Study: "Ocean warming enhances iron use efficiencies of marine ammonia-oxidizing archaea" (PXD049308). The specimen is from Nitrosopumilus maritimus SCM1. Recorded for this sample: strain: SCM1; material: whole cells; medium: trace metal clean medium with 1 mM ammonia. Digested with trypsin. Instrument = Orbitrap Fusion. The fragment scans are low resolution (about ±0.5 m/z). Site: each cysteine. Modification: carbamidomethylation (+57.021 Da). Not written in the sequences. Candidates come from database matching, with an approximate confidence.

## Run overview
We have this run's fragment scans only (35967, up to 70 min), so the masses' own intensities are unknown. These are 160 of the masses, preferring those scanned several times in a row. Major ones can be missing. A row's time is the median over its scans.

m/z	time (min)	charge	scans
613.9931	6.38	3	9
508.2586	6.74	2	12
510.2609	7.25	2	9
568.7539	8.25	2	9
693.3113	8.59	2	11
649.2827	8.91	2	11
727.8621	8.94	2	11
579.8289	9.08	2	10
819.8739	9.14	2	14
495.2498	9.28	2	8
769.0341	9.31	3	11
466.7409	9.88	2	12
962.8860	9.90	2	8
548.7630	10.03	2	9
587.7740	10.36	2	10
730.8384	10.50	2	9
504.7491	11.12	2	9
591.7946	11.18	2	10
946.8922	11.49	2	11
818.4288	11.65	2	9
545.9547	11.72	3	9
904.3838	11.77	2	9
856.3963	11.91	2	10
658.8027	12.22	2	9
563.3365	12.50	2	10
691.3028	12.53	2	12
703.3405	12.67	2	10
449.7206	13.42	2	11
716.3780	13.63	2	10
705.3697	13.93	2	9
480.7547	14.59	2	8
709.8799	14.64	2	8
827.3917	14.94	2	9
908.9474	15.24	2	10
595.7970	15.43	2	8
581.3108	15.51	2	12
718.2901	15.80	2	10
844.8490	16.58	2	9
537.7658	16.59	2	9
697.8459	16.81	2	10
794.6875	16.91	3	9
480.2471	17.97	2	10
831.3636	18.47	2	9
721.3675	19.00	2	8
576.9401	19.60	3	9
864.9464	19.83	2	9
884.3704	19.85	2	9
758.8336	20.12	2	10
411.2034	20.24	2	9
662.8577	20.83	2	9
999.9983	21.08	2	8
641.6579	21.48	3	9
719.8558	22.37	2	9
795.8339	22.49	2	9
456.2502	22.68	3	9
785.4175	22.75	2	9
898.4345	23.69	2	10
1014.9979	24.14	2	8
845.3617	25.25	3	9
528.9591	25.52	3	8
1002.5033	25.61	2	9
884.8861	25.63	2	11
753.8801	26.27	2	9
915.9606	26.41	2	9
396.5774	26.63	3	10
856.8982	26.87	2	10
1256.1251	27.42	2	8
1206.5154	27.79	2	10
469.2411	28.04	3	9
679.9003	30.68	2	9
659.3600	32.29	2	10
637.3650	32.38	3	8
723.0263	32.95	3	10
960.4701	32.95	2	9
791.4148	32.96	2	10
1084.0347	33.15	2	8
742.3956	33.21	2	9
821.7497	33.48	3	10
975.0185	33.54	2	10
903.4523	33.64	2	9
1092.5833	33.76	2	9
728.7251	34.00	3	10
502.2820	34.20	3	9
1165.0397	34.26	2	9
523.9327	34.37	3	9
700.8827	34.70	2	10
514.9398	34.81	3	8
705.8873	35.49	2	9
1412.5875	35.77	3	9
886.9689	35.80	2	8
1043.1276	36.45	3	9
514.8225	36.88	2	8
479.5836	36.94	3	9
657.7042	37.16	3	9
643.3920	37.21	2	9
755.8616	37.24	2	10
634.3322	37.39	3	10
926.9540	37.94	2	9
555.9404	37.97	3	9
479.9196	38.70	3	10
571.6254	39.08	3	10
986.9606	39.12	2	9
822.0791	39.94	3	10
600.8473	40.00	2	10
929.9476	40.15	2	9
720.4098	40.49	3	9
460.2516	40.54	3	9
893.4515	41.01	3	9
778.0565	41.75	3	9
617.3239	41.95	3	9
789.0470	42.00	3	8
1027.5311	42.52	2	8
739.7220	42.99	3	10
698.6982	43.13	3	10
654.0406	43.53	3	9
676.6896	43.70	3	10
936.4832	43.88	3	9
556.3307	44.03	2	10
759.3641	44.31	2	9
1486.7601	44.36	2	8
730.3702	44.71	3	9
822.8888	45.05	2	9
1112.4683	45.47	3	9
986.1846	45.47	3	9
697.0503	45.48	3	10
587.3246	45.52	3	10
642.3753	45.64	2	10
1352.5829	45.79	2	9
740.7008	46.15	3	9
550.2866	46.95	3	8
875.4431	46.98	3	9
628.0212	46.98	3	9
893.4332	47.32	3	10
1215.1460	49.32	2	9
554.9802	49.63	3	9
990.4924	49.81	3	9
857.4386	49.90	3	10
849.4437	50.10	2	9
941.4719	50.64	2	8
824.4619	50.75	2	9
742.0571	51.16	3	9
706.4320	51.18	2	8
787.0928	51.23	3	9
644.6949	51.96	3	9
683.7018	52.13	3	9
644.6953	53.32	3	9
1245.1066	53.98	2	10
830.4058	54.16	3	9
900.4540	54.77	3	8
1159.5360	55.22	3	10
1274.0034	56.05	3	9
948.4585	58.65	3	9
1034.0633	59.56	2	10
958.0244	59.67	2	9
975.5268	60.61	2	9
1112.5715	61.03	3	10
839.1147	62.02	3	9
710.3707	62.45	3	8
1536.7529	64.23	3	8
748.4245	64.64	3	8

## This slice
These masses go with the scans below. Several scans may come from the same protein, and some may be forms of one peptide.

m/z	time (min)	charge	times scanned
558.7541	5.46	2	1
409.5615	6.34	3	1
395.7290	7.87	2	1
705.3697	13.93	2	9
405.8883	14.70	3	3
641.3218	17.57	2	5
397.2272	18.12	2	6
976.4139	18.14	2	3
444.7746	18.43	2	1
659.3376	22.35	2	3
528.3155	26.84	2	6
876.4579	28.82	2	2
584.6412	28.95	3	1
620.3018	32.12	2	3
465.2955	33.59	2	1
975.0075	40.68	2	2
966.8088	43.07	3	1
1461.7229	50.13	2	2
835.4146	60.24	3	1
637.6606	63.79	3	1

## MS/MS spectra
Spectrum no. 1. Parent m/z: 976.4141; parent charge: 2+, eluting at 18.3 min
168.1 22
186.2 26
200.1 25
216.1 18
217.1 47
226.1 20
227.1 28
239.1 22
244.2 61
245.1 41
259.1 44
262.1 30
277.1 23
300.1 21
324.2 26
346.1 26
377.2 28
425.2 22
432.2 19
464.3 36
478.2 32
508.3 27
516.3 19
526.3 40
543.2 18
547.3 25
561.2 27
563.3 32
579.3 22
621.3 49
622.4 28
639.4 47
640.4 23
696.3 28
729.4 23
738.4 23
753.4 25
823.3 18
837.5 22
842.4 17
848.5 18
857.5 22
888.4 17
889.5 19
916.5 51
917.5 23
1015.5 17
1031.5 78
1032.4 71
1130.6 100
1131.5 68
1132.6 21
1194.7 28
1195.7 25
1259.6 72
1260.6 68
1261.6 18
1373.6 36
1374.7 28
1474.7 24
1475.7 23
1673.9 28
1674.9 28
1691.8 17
Peptide candidates: {"DAHTTLGGYDVENTTDEN": 0.99}
Ion assignments:
b(11): 1130.6
b(10): 1031.5
b(12): 1259.6
b(11) isotope: 1131.5
b(12) isotope: 1260.6
y(2)-H2O: 244.2
b(9): 916.5
b(6)-H2O: 621.3
b(6): 639.4
b(5): 526.3
b(13): 1373.6
y(4): 478.2
y(2): 262.1
y(3): 377.2
b(7): 696.3
b(13) isotope: 1374.7
y(5)-H2O: 561.2
b(5)-H2O: 508.3
b(3): 324.2
b(8): 753.4
b(14): 1474.7
b(6) isotope: 640.4
b(9) isotope: 917.5
b(14) isotope: 1475.7
b(4): 425.2
y(5): 579.3
b(10)^2+: 516.3
a(9): 888.4

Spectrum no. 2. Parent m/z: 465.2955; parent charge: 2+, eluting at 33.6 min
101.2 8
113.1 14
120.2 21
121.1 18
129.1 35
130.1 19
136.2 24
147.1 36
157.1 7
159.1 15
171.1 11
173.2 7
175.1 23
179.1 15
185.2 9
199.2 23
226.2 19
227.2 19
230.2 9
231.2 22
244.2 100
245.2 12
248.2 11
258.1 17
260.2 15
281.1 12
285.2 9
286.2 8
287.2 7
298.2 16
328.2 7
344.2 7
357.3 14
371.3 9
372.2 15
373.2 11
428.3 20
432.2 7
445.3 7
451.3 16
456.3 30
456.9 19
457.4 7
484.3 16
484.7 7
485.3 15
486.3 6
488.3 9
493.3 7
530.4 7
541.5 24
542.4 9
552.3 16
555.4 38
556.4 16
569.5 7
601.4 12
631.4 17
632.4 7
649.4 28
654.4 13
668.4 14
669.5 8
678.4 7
Peptide candidates: {"QFILAIPK": 0.99}
Ion assignments:
y(2): 244.2
b(5)-H2O: 555.4
y(1): 147.1
y(1)-H2O: 129.1
precursor-H2O^2+: 456.3
y(5): 541.5
Imm-F: 120.2
y(4): 428.3
y(2)-H2O: 226.2
b(2)-H2O: 258.1
b(4)-H2O: 484.3
b(3)-NH3: 372.2
y(3): 357.3
b(6)-H2O: 668.4
y(6): 654.4
a(2): 248.2
y(5) isotope: 542.4
b(3)-H2O: 371.3
a(1): 101.2

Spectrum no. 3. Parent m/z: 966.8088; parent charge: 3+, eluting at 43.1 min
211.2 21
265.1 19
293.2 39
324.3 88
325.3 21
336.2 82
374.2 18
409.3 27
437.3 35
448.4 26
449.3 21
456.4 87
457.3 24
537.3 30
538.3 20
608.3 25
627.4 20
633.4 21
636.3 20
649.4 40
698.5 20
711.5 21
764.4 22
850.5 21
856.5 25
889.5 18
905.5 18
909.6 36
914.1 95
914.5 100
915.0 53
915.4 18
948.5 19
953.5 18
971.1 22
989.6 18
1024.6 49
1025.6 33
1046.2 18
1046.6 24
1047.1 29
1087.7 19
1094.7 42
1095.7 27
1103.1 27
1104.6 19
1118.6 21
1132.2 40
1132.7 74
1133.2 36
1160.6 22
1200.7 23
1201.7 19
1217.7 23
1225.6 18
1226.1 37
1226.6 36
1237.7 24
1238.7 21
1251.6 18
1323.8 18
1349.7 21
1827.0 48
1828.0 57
Peptide candidates: {"DGYIMDIGQKPNSLDNIDGQYIGLMK": 0.90}
Ion assignments:
b(3): 336.2
y(9): 1024.6
y(8): 909.6
y(9) isotope: 1025.6
y(4): 448.4
b(11)-H2O: 1200.7
y(21)^2+ or b(21)-H2O^2+: 1160.6
y(12)-NH3: 1349.7
y(17)^3+: 636.3
b(10)-NH3: 1104.6
b(11)-H2O isotope: 1201.7
y(19)^2+: 1046.2
y(16)^2+: 889.5
y(22)^2+: 1225.6
y(17)^2+: 953.5
y(11): 1251.6

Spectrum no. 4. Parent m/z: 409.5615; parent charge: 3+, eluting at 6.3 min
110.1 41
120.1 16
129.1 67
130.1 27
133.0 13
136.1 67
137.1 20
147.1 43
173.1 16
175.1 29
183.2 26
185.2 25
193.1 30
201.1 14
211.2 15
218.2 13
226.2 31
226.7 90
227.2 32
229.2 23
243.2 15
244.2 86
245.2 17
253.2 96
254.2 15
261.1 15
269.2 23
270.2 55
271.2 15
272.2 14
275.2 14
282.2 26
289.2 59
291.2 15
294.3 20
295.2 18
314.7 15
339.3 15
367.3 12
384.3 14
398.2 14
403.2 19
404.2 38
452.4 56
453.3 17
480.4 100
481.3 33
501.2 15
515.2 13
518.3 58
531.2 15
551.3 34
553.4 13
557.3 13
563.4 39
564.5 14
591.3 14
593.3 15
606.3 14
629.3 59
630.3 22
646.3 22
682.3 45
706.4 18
Peptide candidates: {"LRPLTQNCPK": 0.99}
Ion assignments:
b(4): 480.4
b(2)-NH3: 253.2
y(2): 244.2
y(1)-H2O: 129.1
y(4): 518.3
b(2): 270.2
y(1): 147.1
y(3): 404.2
b(4) isotope: 481.3
y(2)-H2O: 226.2
y(5): 646.3
b(5)^2+: 291.2
a(3): 339.3
y(4)-NH3: 501.2
y(9)^2+: 557.3
b(3): 367.3

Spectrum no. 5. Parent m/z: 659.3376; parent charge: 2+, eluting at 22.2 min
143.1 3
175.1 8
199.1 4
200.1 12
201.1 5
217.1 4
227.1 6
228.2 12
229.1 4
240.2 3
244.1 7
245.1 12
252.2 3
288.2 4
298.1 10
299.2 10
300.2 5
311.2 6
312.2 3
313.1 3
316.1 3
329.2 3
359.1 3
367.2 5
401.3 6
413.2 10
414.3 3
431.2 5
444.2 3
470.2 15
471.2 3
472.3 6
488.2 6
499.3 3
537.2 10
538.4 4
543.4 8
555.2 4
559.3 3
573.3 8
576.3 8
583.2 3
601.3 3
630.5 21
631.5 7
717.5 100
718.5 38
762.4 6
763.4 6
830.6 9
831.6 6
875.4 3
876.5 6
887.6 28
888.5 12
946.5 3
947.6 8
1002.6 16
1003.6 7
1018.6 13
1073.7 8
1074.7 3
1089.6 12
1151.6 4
Peptide candidates: {"EDADGISSAALIR": 0.99}
Ion assignments:
y(7): 717.5
y(7) isotope: 718.5
y(9): 887.6
y(6): 630.5
y(10): 1002.6
b(5)-H2O: 470.2
y(9) isotope: 888.5
b(2): 245.1
b(2)-NH3: 228.2
y(11)^2+: 537.2
b(4)-H2O: 413.2
b(3)-NH3: 299.2
b(3)-H2O: 298.1
y(8): 830.6
y(5): 543.4
y(11): 1073.7
y(1): 175.1
y(6) isotope: 631.5
y(10) isotope: 1003.6
y(4): 472.3
b(5): 488.2
y(3): 401.3
b(2)-H2O: 227.1
y(8) isotope: 831.6
b(4): 431.2
a(2): 217.1
b(3): 316.1
y(11) isotope: 1074.7
b(6)-H2O: 583.2
b(6): 601.3
b(4)-H2O isotope: 414.3

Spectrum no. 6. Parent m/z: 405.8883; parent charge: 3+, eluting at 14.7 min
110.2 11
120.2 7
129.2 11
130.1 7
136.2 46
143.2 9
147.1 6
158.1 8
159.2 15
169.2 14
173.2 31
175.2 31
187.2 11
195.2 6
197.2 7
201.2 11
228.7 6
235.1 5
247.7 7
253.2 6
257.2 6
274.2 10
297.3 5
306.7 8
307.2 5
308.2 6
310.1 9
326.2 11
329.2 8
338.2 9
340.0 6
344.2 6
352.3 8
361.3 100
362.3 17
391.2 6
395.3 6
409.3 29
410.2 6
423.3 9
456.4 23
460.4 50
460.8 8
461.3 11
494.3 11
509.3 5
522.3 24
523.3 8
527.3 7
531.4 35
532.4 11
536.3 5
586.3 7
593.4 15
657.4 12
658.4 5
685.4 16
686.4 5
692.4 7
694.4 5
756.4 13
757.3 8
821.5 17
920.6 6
Peptide candidates: {"VDHGIYAVSVR": 0.99}
Ion assignments:
y(3): 361.3
y(4): 460.4
Imm-Y: 136.2
y(5): 531.4
y(1): 175.2
b(4): 409.3
b(5): 522.3
y(3) isotope: 362.3
b(6): 685.4
b(7): 756.4
y(5) isotope: 532.4
Imm-H: 110.2
a(2): 187.2
y(2): 274.2
b(5) isotope: 523.3
y(1)-NH3: 158.1
b(7) isotope: 757.3
b(3): 352.3
b(2)-H2O: 197.2
b(4) isotope: 410.2
y(7)-H2O^2+: 395.3
y(3)-NH3: 344.2
b(4)-H2O: 391.2
y(6): 694.4
b(6) isotope: 686.4

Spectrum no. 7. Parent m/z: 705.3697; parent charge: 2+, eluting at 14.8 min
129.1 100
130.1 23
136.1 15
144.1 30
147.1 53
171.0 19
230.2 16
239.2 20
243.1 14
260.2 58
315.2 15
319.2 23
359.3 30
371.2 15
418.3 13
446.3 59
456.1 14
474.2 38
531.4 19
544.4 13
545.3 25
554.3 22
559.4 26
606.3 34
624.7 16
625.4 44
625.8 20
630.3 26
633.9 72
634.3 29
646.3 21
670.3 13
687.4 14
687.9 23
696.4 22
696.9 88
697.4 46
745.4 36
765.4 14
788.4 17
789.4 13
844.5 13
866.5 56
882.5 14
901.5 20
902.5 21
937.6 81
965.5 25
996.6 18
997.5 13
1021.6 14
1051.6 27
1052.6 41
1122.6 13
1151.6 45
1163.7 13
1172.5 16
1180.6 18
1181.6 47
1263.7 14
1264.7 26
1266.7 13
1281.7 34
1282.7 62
Peptide candidates: {"KTENAGYSIGEIK": 0.99}
Ion assignments:
y(1)-H2O: 129.1
y(9): 937.6
y(4): 446.3
y(2): 260.2
y(8): 866.5
y(1): 147.1
y(12): 1281.7
b(3): 359.3
y(10): 1051.6
y(5): 559.4
y(12)-NH3: 1264.7
precursor-H2O^2+: 696.4
y(6): 646.3
y(11): 1180.6
b(2): 230.2
y(3)-H2O: 371.2
Imm-Y: 136.1
y(2)-NH3: 243.1
b(4)-NH3: 456.1
b(10): 1021.6
b(12): 1263.7
b(5): 544.4

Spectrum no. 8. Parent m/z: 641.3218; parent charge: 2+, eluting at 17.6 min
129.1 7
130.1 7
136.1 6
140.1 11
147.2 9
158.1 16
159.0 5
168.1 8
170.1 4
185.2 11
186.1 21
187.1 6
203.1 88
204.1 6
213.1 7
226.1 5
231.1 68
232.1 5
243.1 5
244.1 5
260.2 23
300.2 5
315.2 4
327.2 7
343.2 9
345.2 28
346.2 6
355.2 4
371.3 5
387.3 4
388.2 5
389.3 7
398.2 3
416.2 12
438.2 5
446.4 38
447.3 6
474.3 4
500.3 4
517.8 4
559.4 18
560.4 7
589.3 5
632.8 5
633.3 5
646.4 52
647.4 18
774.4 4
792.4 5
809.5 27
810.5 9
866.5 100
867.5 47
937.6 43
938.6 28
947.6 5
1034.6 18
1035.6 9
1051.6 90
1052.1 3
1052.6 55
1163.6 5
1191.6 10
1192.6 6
Compared with scan 7, this peptide measures about 128.10 Da lighter. The peaks in common include that scan's y(1), y(2), y(4), y(5), y(6), y(8), y(9) and y(10). Moved by the same mass: that scan's b(3) to 231.1 (b(2) here), b(5) to 416.2 (b(4) here).
Peptide candidates: {"TENAGYSIGEIK": 0.99}
Ion assignments:
y(8): 866.5
y(10): 1051.6
a(2): 203.1
b(2): 231.1
y(6): 646.4
y(8) isotope: 867.5
y(9): 937.6
y(4): 446.4
y(9) isotope: 938.6
b(3): 345.2
y(7): 809.5
y(2): 260.2
y(5): 559.4
y(6) isotope: 647.4
y(10)-NH3: 1034.6
b(4): 416.2
y(1): 147.2
y(10)-NH3 isotope: 1035.6
y(7) isotope: 810.5
y(1)-NH3: 130.1
b(2)-H2O: 213.1
b(3)-H2O: 327.2
y(5) isotope: 560.4
y(1)-H2O: 129.1
y(3): 389.3
y(4) isotope: 447.3
Imm-Y: 136.1
a(4): 388.2
y(3)-H2O: 371.3
y(11)-NH3: 1163.6
y(7)-NH3: 792.4
b(4)-H2O: 398.2

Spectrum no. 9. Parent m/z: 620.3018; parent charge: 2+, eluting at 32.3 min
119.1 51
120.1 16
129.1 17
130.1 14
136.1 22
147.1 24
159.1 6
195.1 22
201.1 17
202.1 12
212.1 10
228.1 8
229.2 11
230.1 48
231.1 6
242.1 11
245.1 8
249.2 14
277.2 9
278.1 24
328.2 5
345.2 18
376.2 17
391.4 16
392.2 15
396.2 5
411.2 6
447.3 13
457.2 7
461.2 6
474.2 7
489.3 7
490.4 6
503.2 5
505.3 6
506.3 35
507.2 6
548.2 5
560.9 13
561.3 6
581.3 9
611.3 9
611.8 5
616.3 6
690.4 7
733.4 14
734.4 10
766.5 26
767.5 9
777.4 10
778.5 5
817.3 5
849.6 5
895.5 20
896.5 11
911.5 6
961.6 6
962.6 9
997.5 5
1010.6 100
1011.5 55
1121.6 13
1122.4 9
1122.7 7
Peptide candidates: {"TQDEFIDIMK": 0.99}
Ion assignments:
y(8): 1010.6
y(8) isotope: 1011.5
b(2): 230.1
y(4): 506.3
y(6): 766.5
y(1): 147.1
y(2): 278.1
y(7): 895.5
b(3): 345.2
y(1)-H2O: 129.1
y(3): 391.4
Imm-F: 120.1
y(9)-H2O^2+: 560.9
y(9)-NH3: 1121.6
y(7) isotope: 896.5
b(6): 734.4
b(2)-H2O: 212.1
b(8): 962.6
y(6) isotope: 767.5
precursor-H2O^2+: 611.3
b(4)-NH3: 457.2
y(4)-NH3: 489.3
b(4): 474.2
y(4) isotope: 507.2
b(3)-NH3: 328.2
b(7): 849.6

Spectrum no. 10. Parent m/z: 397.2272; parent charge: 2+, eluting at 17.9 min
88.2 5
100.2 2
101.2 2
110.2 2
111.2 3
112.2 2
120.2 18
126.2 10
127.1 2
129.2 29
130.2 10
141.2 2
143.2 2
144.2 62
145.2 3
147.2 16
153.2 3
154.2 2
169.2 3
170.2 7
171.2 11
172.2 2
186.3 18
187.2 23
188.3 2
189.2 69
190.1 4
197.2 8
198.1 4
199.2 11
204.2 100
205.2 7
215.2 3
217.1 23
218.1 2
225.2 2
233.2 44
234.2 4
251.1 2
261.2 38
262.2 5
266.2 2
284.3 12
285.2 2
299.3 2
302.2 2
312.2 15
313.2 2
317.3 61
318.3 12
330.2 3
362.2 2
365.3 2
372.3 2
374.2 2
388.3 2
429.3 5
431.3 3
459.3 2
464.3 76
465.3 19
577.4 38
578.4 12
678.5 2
Peptide candidates: {"DTIFIGK": 0.99}
Ion assignments:
y(2): 204.2
y(4): 464.3
a(2): 189.2
y(3): 317.3
y(5): 577.4
y(1)-H2O: 129.2
b(2): 217.1
y(2)-NH3: 187.2
y(4) isotope: 465.3
y(2)-H2O: 186.3
Imm-F: 120.2
y(1): 147.2
b(3)-H2O: 312.2
y(5) isotope: 578.4
b(2)-H2O: 199.2
a(1): 88.2
b(3): 330.2

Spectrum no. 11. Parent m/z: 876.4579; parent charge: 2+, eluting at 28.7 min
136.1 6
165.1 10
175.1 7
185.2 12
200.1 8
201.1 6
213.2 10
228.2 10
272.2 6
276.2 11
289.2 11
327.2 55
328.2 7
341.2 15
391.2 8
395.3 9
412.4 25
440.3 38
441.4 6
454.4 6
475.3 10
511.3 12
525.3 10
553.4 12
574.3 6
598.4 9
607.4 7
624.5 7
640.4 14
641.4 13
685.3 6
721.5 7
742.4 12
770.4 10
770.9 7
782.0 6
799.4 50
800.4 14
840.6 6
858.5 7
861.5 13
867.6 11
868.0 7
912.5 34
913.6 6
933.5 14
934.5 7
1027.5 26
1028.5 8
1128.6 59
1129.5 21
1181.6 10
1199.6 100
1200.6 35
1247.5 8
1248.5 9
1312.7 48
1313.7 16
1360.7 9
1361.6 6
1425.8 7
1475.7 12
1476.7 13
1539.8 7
Peptide candidates: {"IVNLLATDLGGSGGGHDR": 0.99}
Ion assignments:
y(13): 1199.6
y(12): 1128.6
b(3): 327.2
y(9): 799.4
y(14): 1312.7
b(4): 440.3
y(13) isotope: 1200.6
y(10): 912.5
y(11): 1027.5
a(4): 412.4
y(12) isotope: 1129.5
y(14) isotope: 1313.7
y(9) isotope: 800.4
b(5): 553.4
a(2): 185.2
y(8): 742.4
precursor-H2O^2+: 867.6
y(13)-H2O: 1181.6
a(5): 525.3
y(16)^2+: 770.4
b(2): 213.2
y(6): 598.4
y(9)-H2O^2+: 391.2
y(11) isotope: 1028.5
y(15): 1425.8
y(16): 1539.8
y(1): 175.1
b(6)-NH3: 607.4
b(6): 624.5
b(8): 840.6
y(10) isotope: 913.6
b(4) isotope: 441.4
y(2)-H2O: 272.2
y(7): 685.3

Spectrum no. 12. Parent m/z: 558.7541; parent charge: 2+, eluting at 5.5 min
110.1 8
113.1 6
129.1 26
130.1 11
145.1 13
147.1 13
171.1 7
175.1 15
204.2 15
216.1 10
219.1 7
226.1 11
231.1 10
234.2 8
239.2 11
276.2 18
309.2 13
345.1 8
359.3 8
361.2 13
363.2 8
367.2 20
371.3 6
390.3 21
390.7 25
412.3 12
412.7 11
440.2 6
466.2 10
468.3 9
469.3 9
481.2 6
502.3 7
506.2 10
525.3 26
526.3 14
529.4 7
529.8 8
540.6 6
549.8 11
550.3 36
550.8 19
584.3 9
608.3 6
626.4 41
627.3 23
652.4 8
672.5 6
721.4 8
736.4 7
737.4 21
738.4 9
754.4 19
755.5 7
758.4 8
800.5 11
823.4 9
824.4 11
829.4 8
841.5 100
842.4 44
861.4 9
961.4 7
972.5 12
Peptide candidates: {"SGMSQTGTYGK": 0.99}
Ion assignments:
y(8): 841.5
y(8) isotope: 842.4
y(6): 626.4
y(5): 525.3
y(1)-H2O: 129.1
y(7)-NH3: 737.4
y(3): 367.2
y(7): 754.4
b(3): 276.2
y(2): 204.2
b(2): 145.1
y(1): 147.1
y(9): 972.5
precursor-H2O^2+: 549.8
y(8)-NH3: 824.4
y(8)-H2O: 823.4
y(7)-NH3 isotope: 738.4
y(4): 468.3
b(4)-H2O: 345.1
b(4): 363.2
y(7) isotope: 755.5
y(7)-H2O: 736.4
y(6)-H2O: 608.3

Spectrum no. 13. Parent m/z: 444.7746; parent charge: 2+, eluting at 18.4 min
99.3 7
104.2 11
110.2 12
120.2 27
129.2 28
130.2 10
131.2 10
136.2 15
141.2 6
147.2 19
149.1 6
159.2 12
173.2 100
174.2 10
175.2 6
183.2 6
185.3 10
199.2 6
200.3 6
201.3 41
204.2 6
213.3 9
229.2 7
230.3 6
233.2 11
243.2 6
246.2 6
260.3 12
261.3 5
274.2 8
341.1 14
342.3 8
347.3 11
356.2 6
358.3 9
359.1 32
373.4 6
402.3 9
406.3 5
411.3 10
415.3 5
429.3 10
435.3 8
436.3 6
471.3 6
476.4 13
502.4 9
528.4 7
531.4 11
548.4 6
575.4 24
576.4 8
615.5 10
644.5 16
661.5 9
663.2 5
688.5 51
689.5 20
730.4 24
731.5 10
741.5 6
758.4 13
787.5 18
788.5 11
Peptide candidates: {"SIIVESIK": 0.99}
Ion assignments:
a(2): 173.2
y(6): 688.5
b(2): 201.3
y(1)-H2O: 129.2
y(5): 575.4
y(6) isotope: 689.5
y(1): 147.2
y(4): 476.4
y(2): 260.3
y(3): 347.3
y(5) isotope: 576.4
b(2)-H2O: 183.2
y(2)-NH3: 243.2

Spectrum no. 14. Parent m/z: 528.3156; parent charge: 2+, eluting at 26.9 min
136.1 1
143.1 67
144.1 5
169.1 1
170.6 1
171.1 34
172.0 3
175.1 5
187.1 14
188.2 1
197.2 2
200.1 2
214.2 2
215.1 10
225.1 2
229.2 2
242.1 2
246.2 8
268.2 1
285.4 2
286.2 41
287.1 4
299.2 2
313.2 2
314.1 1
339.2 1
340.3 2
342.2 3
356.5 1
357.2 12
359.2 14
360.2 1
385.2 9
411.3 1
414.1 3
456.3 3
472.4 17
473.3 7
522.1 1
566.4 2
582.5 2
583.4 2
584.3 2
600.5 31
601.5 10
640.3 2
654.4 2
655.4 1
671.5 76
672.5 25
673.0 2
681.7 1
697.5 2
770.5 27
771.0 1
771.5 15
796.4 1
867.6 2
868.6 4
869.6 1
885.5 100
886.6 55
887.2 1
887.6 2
Peptide candidates: {"AVDVAQIIAR": 0.99}
Ion assignments:
y(8): 885.5
y(6): 671.5
a(2): 143.1
y(8) isotope: 886.6
b(3): 286.2
b(2): 171.1
y(5): 600.5
y(7): 770.5
y(6) isotope: 672.5
y(4): 472.4
y(3): 359.2
a(4): 357.2
y(5) isotope: 601.5
b(4): 385.2
y(2): 246.2
y(4) isotope: 473.3
y(1): 175.1
y(8)-NH3: 868.6
y(3)-NH3: 342.2
b(5): 456.3
y(5)-NH3: 583.4
y(8)-NH3 isotope: 869.6
y(3) isotope: 360.2

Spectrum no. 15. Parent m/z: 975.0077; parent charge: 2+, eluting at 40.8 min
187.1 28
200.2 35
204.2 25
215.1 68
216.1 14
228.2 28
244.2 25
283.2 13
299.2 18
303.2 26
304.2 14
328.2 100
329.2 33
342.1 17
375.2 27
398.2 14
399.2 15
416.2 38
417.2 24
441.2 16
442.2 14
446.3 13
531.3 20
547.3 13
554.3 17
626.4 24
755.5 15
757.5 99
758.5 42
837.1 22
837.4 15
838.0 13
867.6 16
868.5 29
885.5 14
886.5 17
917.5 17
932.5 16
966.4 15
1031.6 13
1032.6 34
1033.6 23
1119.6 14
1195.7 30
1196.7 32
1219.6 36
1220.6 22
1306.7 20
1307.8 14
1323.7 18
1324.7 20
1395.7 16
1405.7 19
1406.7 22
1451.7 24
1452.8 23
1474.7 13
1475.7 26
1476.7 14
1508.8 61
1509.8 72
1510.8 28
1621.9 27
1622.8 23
Peptide candidates: {"DVIIGGAQYFQPEDIVGK": 0.99}
Ion assignments:
b(3): 328.2
y(7): 757.5
b(2): 215.1
y(14): 1508.8
y(7) isotope: 758.5
y(4): 416.2
y(9): 1032.6
y(10): 1195.7
a(2) or y(2)-NH3: 187.1
y(15): 1621.9
y(3): 303.2
y(2): 204.2
b(7): 626.4
y(13): 1451.7
y(13) isotope: 1452.8
y(9) isotope: 1033.6
y(15) isotope: 1622.8
y(5): 531.3
y(11): 1323.7
b(9): 917.5
b(4): 441.2
y(4)-NH3: 399.2
y(8): 885.5
y(4)-H2O: 398.2

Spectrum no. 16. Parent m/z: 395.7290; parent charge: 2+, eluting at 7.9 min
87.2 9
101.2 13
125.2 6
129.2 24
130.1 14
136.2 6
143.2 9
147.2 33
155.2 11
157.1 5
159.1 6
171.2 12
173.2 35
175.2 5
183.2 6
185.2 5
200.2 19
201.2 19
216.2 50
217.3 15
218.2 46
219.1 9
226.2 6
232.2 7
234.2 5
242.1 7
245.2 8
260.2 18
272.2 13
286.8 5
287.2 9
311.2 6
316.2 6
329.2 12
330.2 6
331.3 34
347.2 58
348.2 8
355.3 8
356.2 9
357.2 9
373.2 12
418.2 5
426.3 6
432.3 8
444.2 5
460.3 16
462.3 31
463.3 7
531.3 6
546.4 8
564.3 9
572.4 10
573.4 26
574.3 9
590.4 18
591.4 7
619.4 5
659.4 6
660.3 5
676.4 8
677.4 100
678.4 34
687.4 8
Peptide candidates: {"LSQMIAK": 0.99}
Ion assignments:
y(6): 677.4
y(2): 218.2
a(2): 173.2
y(3): 331.3
y(6) isotope: 678.4
y(1): 147.2
y(4): 462.3
b(5): 573.4
y(1)-H2O: 129.2
y(2)-H2O: 200.2
y(5): 590.4
b(4): 460.3
b(3): 329.2
b(5) isotope: 574.3
a(4): 432.3
y(4) isotope: 463.3
y(5) isotope: 591.4
y(6)-H2O: 659.4
b(3)-H2O: 311.2
b(2)-H2O: 183.2

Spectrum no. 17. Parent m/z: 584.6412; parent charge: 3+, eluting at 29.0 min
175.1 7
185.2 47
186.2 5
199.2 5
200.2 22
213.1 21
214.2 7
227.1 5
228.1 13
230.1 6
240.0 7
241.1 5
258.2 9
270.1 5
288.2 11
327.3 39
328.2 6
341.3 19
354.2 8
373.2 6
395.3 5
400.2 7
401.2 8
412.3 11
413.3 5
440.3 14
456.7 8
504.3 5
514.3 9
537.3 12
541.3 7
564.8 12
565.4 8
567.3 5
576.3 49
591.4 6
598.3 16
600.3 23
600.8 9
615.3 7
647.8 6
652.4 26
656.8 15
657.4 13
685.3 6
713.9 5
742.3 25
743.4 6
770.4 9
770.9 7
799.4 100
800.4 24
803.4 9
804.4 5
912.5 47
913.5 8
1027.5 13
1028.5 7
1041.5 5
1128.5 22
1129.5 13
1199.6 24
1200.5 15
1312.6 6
Same neutral mass as scan 11, at another charge and at about the same time. Shared peaks include scan 11's y(8), y(9), y(10), y(11), y(12), y(13), y(14) and y(16)^2+.
Peptide candidates: {"IVNLLATDLGGSGGGHDR": 0.99}
Ion assignments:
y(9): 799.4
a(2): 185.2
y(10): 912.5
b(3): 327.3
y(8): 742.3
y(13): 1199.6
y(9) isotope: 800.4
y(13)^2+: 600.3
y(12): 1128.5
b(2): 213.1
y(6): 598.3
y(14)^2+: 656.8
y(13) isotope: 1200.5
b(4): 440.3
y(12) isotope: 1129.5
y(11): 1027.5
y(12)^2+: 564.8
y(11)^2+ or y(16)^3+: 514.3
y(16)^2+: 770.4
y(10)^2+: 456.7
y(10) isotope: 913.5
y(1): 175.1
y(11) isotope: 1028.5
y(9)^2+: 400.2
y(5): 541.3
y(13)-H2O^2+: 591.4
y(8) isotope: 743.4
y(7): 685.3
y(14): 1312.6
y(14)-H2O^2+: 647.8

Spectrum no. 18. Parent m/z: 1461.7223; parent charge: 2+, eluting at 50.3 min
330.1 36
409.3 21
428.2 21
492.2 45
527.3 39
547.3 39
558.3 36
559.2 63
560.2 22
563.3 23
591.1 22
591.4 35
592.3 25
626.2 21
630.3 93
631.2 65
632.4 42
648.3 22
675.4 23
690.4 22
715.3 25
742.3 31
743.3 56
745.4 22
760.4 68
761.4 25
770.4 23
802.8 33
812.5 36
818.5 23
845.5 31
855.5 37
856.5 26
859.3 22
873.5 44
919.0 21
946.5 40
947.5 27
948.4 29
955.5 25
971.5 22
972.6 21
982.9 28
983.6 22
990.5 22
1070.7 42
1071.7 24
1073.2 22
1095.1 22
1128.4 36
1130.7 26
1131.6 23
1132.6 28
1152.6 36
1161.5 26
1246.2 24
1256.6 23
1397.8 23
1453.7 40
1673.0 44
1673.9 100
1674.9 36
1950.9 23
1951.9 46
Peptide candidates: {"QAFGGDAILVDYPGQMEALQQVVTDEK": 0.90}
Ion assignments:
b(7)-NH3: 630.3
b(8): 760.4
b(6)-NH3: 559.2
b(8)-NH3: 743.3
y(4): 492.2
y(15): 1673.0
b(9): 873.5
precursor-NH3^2+: 1453.7
y(8): 946.5
b(9)-H2O: 855.5
b(6)-H2O: 558.3
y(5): 591.4
b(8)-H2O: 742.3
a(9): 845.5
y(8) isotope: 947.5
y(10): 1130.7
b(10)-NH3: 955.5
b(8) isotope: 761.4
y(17): 1950.9
y(7): 818.5
y(26)^2+: 1397.8
y(10) isotope: 1131.6
y(19)-H2O^2+: 1073.2
y(6): 690.4
b(6)-NH3 isotope: 560.2
b(10): 972.6

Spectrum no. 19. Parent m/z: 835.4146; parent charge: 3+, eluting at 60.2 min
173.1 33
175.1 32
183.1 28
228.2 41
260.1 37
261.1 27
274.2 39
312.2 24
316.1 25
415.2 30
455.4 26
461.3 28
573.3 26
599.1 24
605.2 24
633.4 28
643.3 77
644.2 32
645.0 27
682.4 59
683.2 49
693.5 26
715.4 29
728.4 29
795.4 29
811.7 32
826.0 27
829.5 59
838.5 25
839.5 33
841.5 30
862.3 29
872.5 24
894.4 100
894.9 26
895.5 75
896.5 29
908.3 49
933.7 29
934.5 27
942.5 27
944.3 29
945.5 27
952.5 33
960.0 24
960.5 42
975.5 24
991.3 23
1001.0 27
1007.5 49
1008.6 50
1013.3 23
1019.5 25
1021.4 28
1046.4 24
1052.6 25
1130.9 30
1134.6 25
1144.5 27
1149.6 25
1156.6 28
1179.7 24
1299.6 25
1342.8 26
Peptide candidates: {"NLGHMEILDSGASGAVNFVMGLSGK": 0.90}
Ion assignments:
precursor-H2O^3+: 829.5
b(6): 682.4
b(8): 908.3
b(2): 228.2
y(9): 952.5
b(7): 795.4
y(5): 461.3
b(11)-H2O: 1149.6
y(8): 838.5
y(12) or b(24)^2+: 1179.7

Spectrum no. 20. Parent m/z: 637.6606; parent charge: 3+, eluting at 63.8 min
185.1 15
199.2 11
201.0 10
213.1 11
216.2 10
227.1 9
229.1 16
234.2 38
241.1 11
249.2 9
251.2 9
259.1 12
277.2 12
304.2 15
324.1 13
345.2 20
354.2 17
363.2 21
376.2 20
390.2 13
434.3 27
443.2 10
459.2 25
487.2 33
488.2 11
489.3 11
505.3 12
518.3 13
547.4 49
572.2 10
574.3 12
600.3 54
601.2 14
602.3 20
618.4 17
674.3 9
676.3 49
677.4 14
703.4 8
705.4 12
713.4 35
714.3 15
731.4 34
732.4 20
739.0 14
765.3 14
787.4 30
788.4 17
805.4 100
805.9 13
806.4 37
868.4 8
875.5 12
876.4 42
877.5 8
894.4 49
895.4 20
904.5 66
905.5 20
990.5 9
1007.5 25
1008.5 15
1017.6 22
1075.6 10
Peptide candidates: {"EPDYLLYLVEELAESK": 0.99}
Ion assignments:
y(7): 805.4
y(8): 904.5
b(5)-H2O: 600.3
b(7): 894.4
y(5): 547.4
y(6): 676.3
b(7)-H2O: 876.4
y(2): 234.2
b(6)-H2O: 713.4
b(6): 731.4
b(4)-H2O: 487.2
y(7)-H2O: 787.4
y(4): 434.3
b(8): 1007.5
y(9): 1017.6
y(3): 363.2
y(3)-H2O: 345.2
y(8) isotope: 905.5
b(6) isotope: 732.4
b(7) isotope: 895.4
b(5) or b(10)^2+: 618.4
b(6)-H2O isotope: 714.3
b(8) isotope: 1008.5
b(5)-H2O isotope: 601.2
y(6) isotope: 677.4
b(4): 505.3
b(4)-H2O isotope: 488.2
a(2): 199.2
y(2)-H2O: 216.2
b(2): 227.1
a(6): 703.4
b(7)-H2O isotope: 877.5

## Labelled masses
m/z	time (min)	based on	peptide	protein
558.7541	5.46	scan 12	SGMSQTGTYGK	Uncharacterized protein (A9A561)
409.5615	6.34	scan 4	LRPLTQNCPK	MobA-like NTP transferase domain-containing protein (A9A3C9)
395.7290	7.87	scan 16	LSQMIAK	Phosphoesterase DHHA1 (A9A4L6)
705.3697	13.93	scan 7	KTENAGYSIGEIK	albA
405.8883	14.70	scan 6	VDHGIYAVSVR	Phosphoesterase DHHA1 (A9A4L6)
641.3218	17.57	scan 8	TENAGYSIGEIK	albA
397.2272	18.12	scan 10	DTIFIGK	albA
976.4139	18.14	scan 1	DAHTTLGGYDVENTTDEN	Uncharacterized protein (A9A561)
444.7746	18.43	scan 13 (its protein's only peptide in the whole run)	SIIVESIK	ppa (rests on one peptide)
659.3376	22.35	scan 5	EDADGISSAALIR	Phosphoesterase DHHA1 (A9A4L6)
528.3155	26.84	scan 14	AVDVAQIIAR	albA
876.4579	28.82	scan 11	IVNLLATDLGGSGGGHDR	Phosphoesterase DHHA1 (A9A4L6)
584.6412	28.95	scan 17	IVNLLATDLGGSGGGHDR	Phosphoesterase DHHA1 (A9A4L6)
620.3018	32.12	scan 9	TQDEFIDIMK	Phosphoesterase DHHA1 (A9A4L6)
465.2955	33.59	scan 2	QFILAIPK	tRNA intron endonuclease (A9A3K3)
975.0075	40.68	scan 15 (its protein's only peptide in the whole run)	DVIIGGAQYFQPEDIVGK	tRNA-binding domain protein (A9A364) (rests on one peptide)
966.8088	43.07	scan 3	DGYIMDIGQKPNSLDNIDGQYIGLMK	MobA-like NTP transferase domain-containing protein (A9A3C9)
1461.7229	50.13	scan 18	QAFGGDAILVDYPGQMEALQQVVTDEK	Phosphoesterase DHHA1 (A9A4L6)
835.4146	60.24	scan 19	NLGHMEILDSGASGAVNFVMGLSGK	Phosphoesterase DHHA1 (A9A4L6)
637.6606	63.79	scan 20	EPDYLLYLVEELAESK	Phosphoesterase DHHA1 (A9A4L6)

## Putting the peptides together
- Scans 1 and 12: 2 peptides of Uncharacterized protein (Nmar_0364, A9A561). These scans cover residues 82-92 and 155-172 of its 172 residues.
- Scans 3 and 4: 2 peptides of MobA-like NTP transferase domain-containing protein (Nmar_0662, A9A3C9). These scans cover residues 15-24 and 148-173 of its 263 residues.
- Scans 5, 6, 9, 11, 16, 17, 18, 19 and 20: 8 peptides of Phosphoesterase DHHA1 (Nmar_1098, A9A4L6). These scans cover residues 67-106, 121-130, 234-249, 268-274, 284-308, 318-328 and 340-357 of its 380 residues.
- Scans 7, 8, 10 and 14: 4 peptides of DNA/RNA-binding protein Alba (albA, A9A323). These scans cover residues 7-13 and 45-67 of its 95 residues.